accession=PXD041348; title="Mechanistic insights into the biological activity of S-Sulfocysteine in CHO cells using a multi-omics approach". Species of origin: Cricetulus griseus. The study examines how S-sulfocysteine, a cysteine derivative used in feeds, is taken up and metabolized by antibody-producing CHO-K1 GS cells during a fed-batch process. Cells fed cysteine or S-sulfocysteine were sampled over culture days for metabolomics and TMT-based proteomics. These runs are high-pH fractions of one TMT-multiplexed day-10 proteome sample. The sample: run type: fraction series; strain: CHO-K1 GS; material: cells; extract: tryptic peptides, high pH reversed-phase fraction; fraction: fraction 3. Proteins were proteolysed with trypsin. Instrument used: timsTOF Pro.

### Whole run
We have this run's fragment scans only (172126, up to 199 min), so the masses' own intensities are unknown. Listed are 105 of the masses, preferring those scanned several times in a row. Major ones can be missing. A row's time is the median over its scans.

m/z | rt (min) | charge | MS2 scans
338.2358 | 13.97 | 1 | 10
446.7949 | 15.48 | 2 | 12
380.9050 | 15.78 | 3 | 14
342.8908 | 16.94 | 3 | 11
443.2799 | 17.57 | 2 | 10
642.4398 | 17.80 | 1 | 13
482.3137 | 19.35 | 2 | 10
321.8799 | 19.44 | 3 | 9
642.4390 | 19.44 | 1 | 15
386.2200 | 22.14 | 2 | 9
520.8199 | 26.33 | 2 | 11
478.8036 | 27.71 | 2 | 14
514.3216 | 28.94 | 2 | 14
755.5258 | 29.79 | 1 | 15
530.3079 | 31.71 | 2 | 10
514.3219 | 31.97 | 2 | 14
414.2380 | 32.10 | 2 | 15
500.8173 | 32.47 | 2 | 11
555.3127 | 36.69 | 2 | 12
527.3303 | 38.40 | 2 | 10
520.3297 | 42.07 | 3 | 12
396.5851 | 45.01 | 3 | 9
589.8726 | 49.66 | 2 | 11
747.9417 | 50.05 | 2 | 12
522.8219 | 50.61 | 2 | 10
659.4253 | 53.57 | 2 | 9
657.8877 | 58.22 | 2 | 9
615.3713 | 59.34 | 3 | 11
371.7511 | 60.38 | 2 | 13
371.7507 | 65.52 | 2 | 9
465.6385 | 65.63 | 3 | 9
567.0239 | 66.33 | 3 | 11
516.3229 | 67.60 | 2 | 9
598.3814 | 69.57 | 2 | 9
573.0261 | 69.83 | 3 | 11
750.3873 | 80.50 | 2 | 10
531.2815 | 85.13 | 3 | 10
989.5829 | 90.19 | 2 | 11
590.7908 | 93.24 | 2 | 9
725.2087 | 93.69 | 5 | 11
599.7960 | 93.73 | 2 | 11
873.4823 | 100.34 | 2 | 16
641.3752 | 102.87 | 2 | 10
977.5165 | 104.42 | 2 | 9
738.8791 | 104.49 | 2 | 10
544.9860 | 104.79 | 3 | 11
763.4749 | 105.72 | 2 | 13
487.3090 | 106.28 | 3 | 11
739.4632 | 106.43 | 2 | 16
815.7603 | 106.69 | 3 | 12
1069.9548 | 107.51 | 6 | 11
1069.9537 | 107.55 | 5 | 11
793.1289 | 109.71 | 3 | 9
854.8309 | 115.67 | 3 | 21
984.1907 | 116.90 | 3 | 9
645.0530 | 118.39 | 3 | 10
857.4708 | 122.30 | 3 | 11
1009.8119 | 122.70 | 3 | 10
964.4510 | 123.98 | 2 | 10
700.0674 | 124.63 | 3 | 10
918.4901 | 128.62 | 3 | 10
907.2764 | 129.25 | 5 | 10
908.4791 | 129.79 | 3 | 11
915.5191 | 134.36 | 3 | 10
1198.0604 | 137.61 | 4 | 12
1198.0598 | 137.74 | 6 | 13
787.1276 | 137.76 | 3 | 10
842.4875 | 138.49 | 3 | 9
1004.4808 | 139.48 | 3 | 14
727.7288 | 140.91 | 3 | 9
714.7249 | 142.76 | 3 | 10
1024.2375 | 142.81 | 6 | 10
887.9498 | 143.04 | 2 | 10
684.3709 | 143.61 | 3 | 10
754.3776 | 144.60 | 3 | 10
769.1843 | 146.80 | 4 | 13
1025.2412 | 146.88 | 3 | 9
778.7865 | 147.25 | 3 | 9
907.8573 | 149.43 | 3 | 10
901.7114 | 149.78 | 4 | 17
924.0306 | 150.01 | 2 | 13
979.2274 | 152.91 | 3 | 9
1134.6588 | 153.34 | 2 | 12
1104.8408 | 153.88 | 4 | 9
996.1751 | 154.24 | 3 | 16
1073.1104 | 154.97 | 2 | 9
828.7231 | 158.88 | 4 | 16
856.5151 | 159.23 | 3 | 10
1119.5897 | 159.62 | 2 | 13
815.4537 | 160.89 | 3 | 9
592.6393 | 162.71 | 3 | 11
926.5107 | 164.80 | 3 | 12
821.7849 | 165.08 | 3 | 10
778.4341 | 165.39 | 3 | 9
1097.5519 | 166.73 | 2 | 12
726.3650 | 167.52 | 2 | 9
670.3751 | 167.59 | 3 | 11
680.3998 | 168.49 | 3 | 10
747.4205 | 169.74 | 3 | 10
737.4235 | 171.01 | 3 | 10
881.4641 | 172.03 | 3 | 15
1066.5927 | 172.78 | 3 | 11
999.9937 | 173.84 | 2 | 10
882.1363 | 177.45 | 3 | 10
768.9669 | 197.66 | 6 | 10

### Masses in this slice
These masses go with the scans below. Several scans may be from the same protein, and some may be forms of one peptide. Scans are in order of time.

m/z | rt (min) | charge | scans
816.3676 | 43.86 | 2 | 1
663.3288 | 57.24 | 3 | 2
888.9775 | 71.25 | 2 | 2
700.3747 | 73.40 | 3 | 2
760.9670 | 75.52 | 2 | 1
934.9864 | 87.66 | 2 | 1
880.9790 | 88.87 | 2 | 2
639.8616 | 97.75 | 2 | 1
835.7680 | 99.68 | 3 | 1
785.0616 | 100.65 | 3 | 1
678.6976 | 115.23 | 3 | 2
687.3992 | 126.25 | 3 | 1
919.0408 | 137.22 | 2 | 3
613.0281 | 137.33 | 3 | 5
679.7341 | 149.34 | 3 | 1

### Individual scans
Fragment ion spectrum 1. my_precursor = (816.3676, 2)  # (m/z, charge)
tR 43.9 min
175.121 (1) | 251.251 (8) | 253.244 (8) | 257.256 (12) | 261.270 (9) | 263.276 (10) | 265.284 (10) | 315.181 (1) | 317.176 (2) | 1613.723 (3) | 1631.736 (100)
Best match: [TMTpro]-SQSSWGC[Carbamidomethyl]GESSR (weak)
Peak annotations:
y1 175.121
p 1631.736

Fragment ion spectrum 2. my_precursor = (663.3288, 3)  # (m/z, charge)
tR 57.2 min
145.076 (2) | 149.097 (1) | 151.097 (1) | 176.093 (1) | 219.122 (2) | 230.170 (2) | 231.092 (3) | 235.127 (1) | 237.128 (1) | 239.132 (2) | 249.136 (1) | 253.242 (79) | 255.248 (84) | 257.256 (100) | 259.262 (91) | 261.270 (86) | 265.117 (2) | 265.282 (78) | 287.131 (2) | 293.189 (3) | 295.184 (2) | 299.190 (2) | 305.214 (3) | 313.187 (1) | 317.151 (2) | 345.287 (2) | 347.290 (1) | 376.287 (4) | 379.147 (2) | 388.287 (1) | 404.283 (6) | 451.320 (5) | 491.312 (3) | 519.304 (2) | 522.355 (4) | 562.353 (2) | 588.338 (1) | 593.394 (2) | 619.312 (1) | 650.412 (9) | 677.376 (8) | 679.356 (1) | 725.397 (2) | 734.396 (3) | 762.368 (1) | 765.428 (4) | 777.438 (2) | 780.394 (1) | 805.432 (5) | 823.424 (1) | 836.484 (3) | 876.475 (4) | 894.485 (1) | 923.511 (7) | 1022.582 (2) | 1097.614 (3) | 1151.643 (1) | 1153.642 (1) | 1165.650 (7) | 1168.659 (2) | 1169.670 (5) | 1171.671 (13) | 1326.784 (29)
Best match: no confident match
Several fragments fit a peptide of similar m/z: [TMTpro]-VSADGAAK[TMTpro] (2+, m/z 663.90): y1 451.320, b2 491.312, y2 522.355, b3 562.353, y3 593.394, y4 650.412, b4 677.376, b5 734.396, b6 805.432, y6 836.484, b7 876.475, y7 923.511

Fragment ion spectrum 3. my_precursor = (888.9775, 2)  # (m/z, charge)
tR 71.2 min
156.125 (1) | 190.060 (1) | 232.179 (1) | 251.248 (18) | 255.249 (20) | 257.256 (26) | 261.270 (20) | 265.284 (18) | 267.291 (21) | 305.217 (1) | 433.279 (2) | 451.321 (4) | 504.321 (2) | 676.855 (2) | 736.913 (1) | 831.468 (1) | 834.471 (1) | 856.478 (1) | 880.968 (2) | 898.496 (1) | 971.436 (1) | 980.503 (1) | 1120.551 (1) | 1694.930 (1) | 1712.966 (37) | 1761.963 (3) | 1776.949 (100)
Best match: [TMTpro]-QAVM[Oxidation]ETMSQK[TMTpro] (strong)
Peak annotations:
y1 451.321
y5 898.496
b1 433.279
b6 980.503
p 1776.949
whole tag 305.217

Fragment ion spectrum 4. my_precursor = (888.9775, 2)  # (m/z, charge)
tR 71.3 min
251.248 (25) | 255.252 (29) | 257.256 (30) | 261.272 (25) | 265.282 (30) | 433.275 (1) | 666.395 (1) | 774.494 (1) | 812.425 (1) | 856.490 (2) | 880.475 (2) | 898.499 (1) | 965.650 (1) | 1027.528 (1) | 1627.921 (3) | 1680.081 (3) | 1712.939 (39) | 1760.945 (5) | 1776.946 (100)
Best match: [TMTpro]-QAVM[Oxidation]ETMSQK[TMTpro] (strong)
Peak annotations:
y5 898.499
y6 1027.528
b1 433.275
p-NH3 2+ 880.475
p 1776.946

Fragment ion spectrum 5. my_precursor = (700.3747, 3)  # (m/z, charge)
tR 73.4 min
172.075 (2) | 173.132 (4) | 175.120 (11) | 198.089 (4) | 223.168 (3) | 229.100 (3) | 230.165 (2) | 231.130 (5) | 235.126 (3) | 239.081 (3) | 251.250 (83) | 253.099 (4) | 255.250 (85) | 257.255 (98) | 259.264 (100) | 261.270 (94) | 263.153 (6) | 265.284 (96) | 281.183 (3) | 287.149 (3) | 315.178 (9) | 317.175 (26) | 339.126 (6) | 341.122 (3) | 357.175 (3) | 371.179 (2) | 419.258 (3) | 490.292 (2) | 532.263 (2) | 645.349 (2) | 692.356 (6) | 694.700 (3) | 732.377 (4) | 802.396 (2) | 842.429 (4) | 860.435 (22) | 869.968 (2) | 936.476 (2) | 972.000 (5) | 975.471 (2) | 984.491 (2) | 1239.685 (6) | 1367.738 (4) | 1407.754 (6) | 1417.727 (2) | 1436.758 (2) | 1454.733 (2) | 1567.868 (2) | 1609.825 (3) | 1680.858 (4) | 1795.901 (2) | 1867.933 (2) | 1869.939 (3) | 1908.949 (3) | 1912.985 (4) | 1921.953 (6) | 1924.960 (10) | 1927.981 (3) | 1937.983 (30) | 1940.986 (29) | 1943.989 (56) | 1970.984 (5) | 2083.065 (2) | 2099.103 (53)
Best match: [TMTpro]-NASDK[TMTpro]DQSLGNWR (strong)
Peak annotations:
y1 175.120
y4 532.263
y5 645.349
y6 732.377
y7 860.435
y8 975.471
y9 1407.754
y11 1609.825
y12 1680.858
b1 419.258
b2 490.292
b4 692.356
b6 1239.685
b7 1367.738
b9 1567.868
b11 2+ 869.968
y7-H2O 842.429
b8-H2O 1436.758
p-NH3 3+ 694.700
p 2099.103

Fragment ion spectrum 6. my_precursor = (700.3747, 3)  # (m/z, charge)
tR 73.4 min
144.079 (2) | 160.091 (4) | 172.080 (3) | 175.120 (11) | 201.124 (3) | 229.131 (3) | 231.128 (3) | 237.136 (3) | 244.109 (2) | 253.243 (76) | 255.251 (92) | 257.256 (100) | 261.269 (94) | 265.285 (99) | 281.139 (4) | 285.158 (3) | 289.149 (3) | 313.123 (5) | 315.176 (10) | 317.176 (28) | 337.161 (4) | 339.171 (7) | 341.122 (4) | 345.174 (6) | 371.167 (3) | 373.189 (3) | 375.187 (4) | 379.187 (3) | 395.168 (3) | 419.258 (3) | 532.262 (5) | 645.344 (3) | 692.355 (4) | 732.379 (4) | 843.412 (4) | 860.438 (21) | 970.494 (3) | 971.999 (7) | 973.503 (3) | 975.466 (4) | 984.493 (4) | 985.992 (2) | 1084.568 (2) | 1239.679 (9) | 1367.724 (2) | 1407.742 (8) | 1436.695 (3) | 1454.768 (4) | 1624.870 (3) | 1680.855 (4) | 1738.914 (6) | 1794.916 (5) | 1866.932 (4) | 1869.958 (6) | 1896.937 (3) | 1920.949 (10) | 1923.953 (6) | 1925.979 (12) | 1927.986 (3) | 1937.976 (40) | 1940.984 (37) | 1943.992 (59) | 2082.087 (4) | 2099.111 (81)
Same precursor as scan 5 and at about the same time. Recurring here: that scan's y1, y4, y5, y6, y7, y8, y9 and y12.
Best match: [TMTpro]-NASDK[TMTpro]DQSLGNWR (strong)
Peak annotations:
y1 175.120
y4 532.262
y5 645.344
y6 732.379
y7 860.438
y8 975.466
y9 1407.742
y12 1680.855
b1 419.258
b4 692.355
b6 1239.679
b7 1367.724
b8 1454.768
b10 1624.870
b11 1738.914
y7-NH3 843.412
p 2099.111

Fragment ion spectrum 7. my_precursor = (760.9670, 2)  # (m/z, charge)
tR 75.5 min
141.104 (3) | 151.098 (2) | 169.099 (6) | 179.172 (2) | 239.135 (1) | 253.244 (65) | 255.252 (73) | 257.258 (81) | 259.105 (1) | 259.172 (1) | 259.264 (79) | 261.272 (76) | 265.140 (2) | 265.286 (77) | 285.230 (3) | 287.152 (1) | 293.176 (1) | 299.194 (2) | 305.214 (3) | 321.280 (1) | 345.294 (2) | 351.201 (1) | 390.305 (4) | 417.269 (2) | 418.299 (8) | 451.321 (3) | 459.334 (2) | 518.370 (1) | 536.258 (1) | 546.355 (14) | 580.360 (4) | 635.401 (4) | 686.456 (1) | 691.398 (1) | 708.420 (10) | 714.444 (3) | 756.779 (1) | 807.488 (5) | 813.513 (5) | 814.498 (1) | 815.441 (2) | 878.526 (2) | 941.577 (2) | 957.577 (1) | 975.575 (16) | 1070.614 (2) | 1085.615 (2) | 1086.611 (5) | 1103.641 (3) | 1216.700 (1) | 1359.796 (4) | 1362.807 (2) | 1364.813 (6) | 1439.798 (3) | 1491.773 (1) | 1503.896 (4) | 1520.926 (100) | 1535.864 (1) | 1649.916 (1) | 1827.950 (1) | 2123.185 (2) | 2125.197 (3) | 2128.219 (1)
Best match: [TMTpro]-IQPAVQEK[TMTpro] (strong)
Peak annotations:
y1 451.321
y2 580.360
y3 708.420
y4 807.488
y5 878.526
y6 975.575
y7 1103.641
b1 418.299
b2 546.355
b4 714.444
b5 813.513
b6 941.577
b7 1070.614
y3-NH3 691.398
y6-H2O 957.577
y7-H2O 1085.615
y7-NH3 1086.611
a1 390.305
p 1520.926
whole tag 305.214

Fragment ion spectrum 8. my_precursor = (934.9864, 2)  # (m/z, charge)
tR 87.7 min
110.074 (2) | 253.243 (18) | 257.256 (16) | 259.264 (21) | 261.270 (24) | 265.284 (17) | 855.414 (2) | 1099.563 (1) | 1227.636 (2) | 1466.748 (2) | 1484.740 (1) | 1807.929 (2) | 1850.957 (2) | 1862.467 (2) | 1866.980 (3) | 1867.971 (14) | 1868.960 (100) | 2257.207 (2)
Best match: [TMTpro]-SGFGSDFGGTGSGK[TMTpro] (weak)
Peak annotations:
b6 855.414
p 1868.960

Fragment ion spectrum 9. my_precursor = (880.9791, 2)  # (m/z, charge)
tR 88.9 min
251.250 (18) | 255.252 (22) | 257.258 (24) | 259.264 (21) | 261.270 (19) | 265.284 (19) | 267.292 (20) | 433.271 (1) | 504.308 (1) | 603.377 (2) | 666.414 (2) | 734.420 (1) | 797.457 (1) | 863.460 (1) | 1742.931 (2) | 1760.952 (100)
Best match: [TMTpro]-QAVMETMSQK[TMTpro] (strong)
Peak annotations:
y3 666.414
y4 797.457
b1 433.271
b2 504.308
b3 603.377
b4 734.420
b5 863.460
p 1760.952

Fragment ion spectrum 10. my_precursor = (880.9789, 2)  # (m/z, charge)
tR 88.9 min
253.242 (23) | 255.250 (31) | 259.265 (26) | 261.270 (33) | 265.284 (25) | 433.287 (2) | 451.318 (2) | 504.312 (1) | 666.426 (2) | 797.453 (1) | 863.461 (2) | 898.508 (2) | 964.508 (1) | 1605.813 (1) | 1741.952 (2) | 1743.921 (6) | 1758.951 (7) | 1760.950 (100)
The same precursor as scan 9 and at about the same time. Recurring here: scan 9's b2, b5 and y4.
Best match: [TMTpro]-QAVMETMSQK[TMTpro] (strong)
Peak annotations:
y1 451.318
y4 797.453
y5 898.508
b2 504.312
b5 863.461
b6 964.508
p 1760.950

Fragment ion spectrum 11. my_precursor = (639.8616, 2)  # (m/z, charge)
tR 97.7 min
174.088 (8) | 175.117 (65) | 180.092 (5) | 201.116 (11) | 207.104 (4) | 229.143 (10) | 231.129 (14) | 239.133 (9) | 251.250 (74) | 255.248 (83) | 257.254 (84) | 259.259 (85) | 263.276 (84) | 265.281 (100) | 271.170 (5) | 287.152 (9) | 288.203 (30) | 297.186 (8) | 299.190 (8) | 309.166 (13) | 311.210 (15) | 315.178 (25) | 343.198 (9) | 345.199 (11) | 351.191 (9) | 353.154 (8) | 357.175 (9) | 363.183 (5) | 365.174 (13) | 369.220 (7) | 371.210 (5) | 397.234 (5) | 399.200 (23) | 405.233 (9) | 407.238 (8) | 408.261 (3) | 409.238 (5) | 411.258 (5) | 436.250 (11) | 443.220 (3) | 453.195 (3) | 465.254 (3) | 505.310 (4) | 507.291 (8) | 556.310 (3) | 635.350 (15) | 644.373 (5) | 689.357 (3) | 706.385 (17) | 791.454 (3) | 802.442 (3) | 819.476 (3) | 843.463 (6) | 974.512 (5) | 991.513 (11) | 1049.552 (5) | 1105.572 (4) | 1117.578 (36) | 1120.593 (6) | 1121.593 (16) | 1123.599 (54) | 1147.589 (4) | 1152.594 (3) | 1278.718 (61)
Best match: [TMTpro]-MAQALGDLR (very strong)
Peak annotations:
y1 175.117
y2 288.203
y6 644.373
y8 843.463
b1 436.250
b2 507.291
b3 635.350
b4 706.385
b5 819.476
b7 991.513
y4-NH3 443.220
y5-NH3 556.310
b4-NH3 689.357
b5-NH3 802.442
b7-NH3 974.512
a1 408.261
p 1278.718

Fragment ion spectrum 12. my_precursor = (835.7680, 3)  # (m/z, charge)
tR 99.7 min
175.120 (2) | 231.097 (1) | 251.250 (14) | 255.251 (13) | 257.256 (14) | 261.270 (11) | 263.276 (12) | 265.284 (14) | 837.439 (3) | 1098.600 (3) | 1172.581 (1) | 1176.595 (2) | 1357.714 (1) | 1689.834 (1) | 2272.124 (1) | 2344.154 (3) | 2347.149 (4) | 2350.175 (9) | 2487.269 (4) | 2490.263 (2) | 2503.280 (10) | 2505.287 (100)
Best match: [TMTpro]-DMK[TMTpro]DQMSASSVQALTER (strong)
Peak annotations:
y1 175.120
b4 1098.600
b6 1357.714
b10 1689.834
p 2505.287

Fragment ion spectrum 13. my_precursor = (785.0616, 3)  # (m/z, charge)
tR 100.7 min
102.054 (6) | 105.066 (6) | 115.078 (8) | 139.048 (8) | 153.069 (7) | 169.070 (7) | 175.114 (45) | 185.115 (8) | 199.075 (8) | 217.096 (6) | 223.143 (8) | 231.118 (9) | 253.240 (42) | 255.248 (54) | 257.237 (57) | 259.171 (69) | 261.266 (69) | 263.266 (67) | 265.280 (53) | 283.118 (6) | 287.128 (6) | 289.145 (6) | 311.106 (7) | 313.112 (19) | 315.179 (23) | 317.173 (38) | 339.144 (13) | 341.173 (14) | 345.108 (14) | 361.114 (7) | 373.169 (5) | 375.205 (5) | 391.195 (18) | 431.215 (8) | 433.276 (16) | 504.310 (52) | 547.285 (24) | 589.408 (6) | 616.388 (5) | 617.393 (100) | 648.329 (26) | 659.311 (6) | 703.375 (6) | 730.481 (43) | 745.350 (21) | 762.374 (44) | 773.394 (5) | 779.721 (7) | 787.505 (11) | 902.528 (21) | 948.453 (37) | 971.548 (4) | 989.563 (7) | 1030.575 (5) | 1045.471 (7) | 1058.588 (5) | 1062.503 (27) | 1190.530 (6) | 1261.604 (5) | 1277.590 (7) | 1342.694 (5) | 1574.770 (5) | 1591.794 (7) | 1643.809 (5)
Best match: [TMTpro]-QALLGDSSSQNWNTGVTDR (very strong)
Peak annotations:
y3 391.195
y5 547.285
y6 648.329
y7 762.374
y8 948.453
y9 1062.503
y11 1277.590
b1 433.276
b2 504.310
b3 617.393
b4 730.481
b5 787.505
b6 902.528
b7 989.563
b12 1591.794
y7-NH3 745.350
y9-NH3 1045.471
b7-H2O 971.548
b8-H2O 1058.588
b12-NH3 1574.770
a3 589.408

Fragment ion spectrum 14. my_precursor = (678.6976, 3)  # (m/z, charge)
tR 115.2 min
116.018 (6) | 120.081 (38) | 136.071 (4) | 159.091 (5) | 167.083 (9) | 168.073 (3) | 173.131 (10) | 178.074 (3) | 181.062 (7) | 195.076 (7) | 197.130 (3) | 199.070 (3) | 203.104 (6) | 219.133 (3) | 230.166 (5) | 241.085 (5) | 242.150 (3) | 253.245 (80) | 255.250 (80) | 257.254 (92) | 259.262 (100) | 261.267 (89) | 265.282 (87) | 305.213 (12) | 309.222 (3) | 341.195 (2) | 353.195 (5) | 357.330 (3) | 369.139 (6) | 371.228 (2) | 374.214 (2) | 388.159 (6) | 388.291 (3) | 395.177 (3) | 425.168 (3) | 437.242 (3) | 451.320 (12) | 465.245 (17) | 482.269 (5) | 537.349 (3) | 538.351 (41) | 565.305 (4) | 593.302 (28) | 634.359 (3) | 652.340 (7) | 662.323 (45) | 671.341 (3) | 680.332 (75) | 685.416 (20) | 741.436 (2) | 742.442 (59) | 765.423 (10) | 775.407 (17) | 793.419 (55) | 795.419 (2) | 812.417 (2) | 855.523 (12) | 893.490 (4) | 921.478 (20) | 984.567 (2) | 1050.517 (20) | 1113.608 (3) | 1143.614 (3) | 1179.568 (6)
Best match: [TMTpro]-C[Carbamidomethyl]QSLQEELGFSK[TMTpro] (very strong)
Peak annotations:
y1 451.320
y2 538.351
y3 685.416
y4 742.442
y5 855.523
y6 984.567
y7 1113.608
b1 465.245
b2 593.302
b3 680.332
b4 793.419
b5 921.478
b6 1050.517
b7 1179.568
b3-H2O 662.323
b4-H2O 775.407
a2 565.305
a3 652.340
a4 765.423
int. LQ 242.150
F immonium 120.081
whole tag 305.213

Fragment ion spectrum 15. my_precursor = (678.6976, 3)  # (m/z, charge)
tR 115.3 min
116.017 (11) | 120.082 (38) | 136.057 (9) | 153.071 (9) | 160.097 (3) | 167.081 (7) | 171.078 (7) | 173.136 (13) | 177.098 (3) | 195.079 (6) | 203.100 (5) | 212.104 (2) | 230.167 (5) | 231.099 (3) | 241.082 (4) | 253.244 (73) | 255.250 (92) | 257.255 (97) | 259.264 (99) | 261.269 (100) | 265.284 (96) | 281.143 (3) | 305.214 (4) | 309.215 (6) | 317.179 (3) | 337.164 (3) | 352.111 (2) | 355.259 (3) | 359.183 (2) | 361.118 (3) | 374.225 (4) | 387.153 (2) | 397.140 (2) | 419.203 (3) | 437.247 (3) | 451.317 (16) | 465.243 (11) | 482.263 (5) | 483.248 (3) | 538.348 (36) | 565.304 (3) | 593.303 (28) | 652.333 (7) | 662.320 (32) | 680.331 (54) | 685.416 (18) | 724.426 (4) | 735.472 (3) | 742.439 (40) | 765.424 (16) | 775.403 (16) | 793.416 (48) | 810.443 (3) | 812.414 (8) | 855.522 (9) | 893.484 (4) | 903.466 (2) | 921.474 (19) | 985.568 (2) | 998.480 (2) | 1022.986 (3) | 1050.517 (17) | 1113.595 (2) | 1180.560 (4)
The same precursor as scan 14 and at about the same time. Recurring here: scan 14's b4, b5, b6, y1, y2, y3, y4 and y5.
Best match: [TMTpro]-C[Carbamidomethyl]QSLQEELGFSK[TMTpro] (very strong)
Peak annotations:
y1 451.317
y2 538.348
y3 685.416
y4 742.439
y5 855.522
b1 465.243
b2 593.303
b3 680.331
b4 793.416
b5 921.474
b6 1050.517
y4-H2O 724.426
b3-H2O 662.320
b4-H2O 775.403
b5-H2O 903.466
a1 437.247
a2 565.304
a3 652.333
a4 765.424
a5 893.484
F immonium 120.082
whole tag 305.214

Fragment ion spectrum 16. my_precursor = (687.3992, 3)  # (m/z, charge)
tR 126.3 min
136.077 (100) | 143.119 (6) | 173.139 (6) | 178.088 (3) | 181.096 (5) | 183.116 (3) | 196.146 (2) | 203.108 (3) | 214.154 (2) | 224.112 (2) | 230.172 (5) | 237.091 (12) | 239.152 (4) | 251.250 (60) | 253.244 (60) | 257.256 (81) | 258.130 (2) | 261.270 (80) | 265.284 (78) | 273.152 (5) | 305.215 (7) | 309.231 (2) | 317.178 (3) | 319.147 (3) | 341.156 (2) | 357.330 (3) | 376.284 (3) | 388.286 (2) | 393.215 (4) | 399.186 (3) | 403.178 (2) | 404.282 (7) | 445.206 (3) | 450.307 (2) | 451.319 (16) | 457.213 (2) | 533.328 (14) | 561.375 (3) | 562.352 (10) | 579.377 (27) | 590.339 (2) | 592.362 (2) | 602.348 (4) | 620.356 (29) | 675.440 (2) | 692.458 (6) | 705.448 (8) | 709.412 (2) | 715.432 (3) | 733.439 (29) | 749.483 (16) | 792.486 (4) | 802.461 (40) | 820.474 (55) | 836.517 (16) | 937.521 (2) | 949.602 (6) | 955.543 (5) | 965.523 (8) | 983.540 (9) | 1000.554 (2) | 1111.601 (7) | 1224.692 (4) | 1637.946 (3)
Best match: [TMTpro]-VESLSYQLSGLQK[TMTpro] (very strong)
Peak annotations:
y1 451.319
y2 579.377
y3 692.458
y4 749.483
y5 836.517
y6 949.602
b1 404.282
b2 533.328
b3 620.356
b4 733.439
b5 820.474
b6 983.540
b7 1111.601
b8 1224.692
y2-NH3 562.352
y3-NH3 675.440
b3-H2O 602.348
b4-H2O 715.432
b5-H2O 802.461
b6-H2O 965.523
a1 376.284
a3 592.362
a4 705.448
a6 955.543
Y immonium 136.077
whole tag 305.215

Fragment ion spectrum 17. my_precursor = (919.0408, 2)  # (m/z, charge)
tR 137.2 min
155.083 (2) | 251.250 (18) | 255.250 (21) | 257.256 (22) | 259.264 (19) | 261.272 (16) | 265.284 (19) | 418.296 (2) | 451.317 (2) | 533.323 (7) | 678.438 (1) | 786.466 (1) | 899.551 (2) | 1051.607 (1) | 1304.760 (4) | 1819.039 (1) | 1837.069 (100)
Best match: [TMTpro]-LDPGVIMEQVK[TMTpro] (strong)
Peak annotations:
y1 451.317
y3 678.438
y6 1051.607
y9 1304.760
b1 418.296
b2 533.323
b5 786.466
b6 899.551
p 1837.069

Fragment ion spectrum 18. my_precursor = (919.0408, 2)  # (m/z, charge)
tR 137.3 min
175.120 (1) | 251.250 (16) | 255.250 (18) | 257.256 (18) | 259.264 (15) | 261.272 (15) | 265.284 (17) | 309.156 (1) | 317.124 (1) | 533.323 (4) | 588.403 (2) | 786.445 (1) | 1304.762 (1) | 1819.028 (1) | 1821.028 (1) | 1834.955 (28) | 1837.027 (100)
Best match: [TMTpro]-LDPGVIMEQVK[TMTpro] (weak)
Peak annotations:
y9 1304.762
b2 533.323

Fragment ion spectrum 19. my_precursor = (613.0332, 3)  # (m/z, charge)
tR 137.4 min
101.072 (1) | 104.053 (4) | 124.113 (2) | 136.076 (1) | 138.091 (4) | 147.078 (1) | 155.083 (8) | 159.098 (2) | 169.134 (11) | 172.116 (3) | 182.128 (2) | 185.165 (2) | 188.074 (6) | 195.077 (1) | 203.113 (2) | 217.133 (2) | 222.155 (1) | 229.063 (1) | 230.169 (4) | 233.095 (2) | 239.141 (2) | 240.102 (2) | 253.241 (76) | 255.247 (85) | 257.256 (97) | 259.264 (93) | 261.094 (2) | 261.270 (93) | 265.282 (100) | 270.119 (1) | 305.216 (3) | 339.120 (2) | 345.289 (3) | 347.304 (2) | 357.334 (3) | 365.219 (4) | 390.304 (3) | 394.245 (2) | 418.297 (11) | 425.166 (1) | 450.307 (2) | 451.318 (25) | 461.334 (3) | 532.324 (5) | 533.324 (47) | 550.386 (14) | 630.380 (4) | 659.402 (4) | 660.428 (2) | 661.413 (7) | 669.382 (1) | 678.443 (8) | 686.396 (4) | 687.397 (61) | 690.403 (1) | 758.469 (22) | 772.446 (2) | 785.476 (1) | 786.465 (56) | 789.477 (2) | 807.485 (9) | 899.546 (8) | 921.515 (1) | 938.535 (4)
The same neutral mass as scan 17, in a different charge state and at about the same time. The peaks in common include scan 17's b1, b2, b5, b6, y1 and y3.
Best match: [TMTpro]-LDPGVIMEQVK[TMTpro] (very strong)
Peak annotations:
y1 451.318
y2 550.386
y3 678.443
y4 807.485
y5 938.535
b1 418.297
b2 533.324
b3 630.380
b4 687.397
b5 786.465
b6 899.546
y3-NH3 661.413
y4-H2O 789.477
b4-H2O 669.382
a1 390.304
a4 659.402
a5 758.469
Q immonium 101.072
M immonium 104.053
whole tag 305.216

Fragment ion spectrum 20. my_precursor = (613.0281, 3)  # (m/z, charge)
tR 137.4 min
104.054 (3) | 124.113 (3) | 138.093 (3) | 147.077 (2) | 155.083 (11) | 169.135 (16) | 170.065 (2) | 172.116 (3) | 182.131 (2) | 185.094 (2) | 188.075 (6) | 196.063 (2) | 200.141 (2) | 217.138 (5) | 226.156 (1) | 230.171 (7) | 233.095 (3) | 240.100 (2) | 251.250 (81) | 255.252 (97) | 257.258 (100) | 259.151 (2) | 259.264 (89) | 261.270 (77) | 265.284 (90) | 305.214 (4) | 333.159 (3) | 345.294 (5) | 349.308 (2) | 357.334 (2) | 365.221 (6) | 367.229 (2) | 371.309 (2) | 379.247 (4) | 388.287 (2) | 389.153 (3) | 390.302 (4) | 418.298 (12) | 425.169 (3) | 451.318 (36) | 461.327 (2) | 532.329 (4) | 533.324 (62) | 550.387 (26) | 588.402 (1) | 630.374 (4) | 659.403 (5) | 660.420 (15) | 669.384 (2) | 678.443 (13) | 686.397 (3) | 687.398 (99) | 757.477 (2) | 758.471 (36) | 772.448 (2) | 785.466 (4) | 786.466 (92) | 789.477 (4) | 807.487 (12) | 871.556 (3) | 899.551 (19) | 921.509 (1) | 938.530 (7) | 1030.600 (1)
Same neutral mass as scan 17, at another charge and at about the same time. Recurring here: that scan's b1, b2, b5, b6, y1 and y3.
Best match: [TMTpro]-LDPGVIMEQVK[TMTpro] (very strong)
Peak annotations:
y1 451.318
y2 550.387
y3 678.443
y4 807.487
y5 938.530
b1 418.298
b2 533.324
b3 630.374
b4 687.398
b5 786.466
b6 899.551
y4-H2O 789.477
y5-NH3 921.509
b4-H2O 669.384
a1 390.302
a4 659.403
a5 758.471
a6 871.556
M immonium 104.054
whole tag 305.214

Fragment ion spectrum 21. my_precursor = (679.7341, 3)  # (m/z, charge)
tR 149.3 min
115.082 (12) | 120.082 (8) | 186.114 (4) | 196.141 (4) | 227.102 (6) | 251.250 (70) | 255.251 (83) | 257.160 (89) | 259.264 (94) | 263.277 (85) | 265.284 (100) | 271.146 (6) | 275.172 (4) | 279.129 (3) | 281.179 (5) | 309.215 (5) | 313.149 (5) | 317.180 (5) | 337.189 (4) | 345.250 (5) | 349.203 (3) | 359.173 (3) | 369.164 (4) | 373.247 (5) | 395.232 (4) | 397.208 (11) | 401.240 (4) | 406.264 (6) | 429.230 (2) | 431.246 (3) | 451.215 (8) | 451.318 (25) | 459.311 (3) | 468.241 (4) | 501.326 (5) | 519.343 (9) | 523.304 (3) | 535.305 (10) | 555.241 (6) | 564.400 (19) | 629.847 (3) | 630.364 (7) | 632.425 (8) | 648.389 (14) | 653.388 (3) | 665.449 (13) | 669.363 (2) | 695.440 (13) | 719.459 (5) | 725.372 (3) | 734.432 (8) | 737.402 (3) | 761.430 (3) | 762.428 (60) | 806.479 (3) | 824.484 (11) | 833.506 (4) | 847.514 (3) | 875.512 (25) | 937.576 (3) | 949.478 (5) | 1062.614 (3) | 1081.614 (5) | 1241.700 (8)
Best match: [TMTpro]-TELNLPQLEMLK[TMTpro] (very strong)
Peak annotations:
y1 451.318
y2 564.400
y3 695.440
y4 824.484
y5 937.576
b1 406.264
b2 535.305
b3 648.389
b4 762.428
b5 875.512
y4-H2O 806.479
a4 734.432
a5 847.514

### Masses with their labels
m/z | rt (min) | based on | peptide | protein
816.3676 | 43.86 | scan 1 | [TMTpro]-SQSSWGC[Carbamidomethyl]GESSR (uncertain) | Lmnb2, if the peptide is right
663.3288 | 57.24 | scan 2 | unknown | -
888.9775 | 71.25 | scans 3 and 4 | [TMTpro]-QAVM[Oxidation]ETMSQK[TMTpro] | Pfdn5
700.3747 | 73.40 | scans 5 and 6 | [TMTpro]-NASDK[TMTpro]DQSLGNWR | Lmnb2
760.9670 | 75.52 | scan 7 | [TMTpro]-IQPAVQEK[TMTpro] | Pfdn5
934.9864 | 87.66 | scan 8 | [TMTpro]-SGFGSDFGGTGSGK[TMTpro] (uncertain) | Timm13, if the peptide is right
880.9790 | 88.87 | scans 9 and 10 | [TMTpro]-QAVMETMSQK[TMTpro] | Pfdn5
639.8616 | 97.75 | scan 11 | [TMTpro]-MAQALGDLR | Lmnb2
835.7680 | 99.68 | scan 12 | [TMTpro]-DMK[TMTpro]DQMSASSVQALTER | Stx6
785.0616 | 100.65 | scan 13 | [TMTpro]-QALLGDSSSQNWNTGVTDR | Stx6
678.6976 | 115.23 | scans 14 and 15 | [TMTpro]-C[Carbamidomethyl]QSLQEELGFSK[TMTpro] | Lmnb2
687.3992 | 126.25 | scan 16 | [TMTpro]-VESLSYQLSGLQK[TMTpro] | Lmnb2
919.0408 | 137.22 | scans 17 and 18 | [TMTpro]-LDPGVIMEQVK[TMTpro] | Timm13
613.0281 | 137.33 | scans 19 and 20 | [TMTpro]-LDPGVIMEQVK[TMTpro] | Timm13
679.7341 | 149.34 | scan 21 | [TMTpro]-TELNLPQLEMLK[TMTpro] | Pfdn5

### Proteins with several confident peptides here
- Scans 3, 4, 7, 9, 10 and 21: 3 peptides of Prefoldin subunit 5 (Pfdn5, G3HV50). These scans cover residues 8-19, 117-124 and 129-138 of its 154 residues.
- Scans 5, 6, 11, 14, 15 and 16: 4 peptides of Lamin-B2 (Lmnb2, A0A9J7G319). These scans cover residues 247-258, 291-299, 349-361 and 524-536 of its 659 residues. Scan 1 may belong here too.
- Scans 12 and 13: 2 peptides of Syntaxin-6 (Stx6, A0A9J7GY95). These scans cover residues 101-117 and 121-139 of its 265 residues.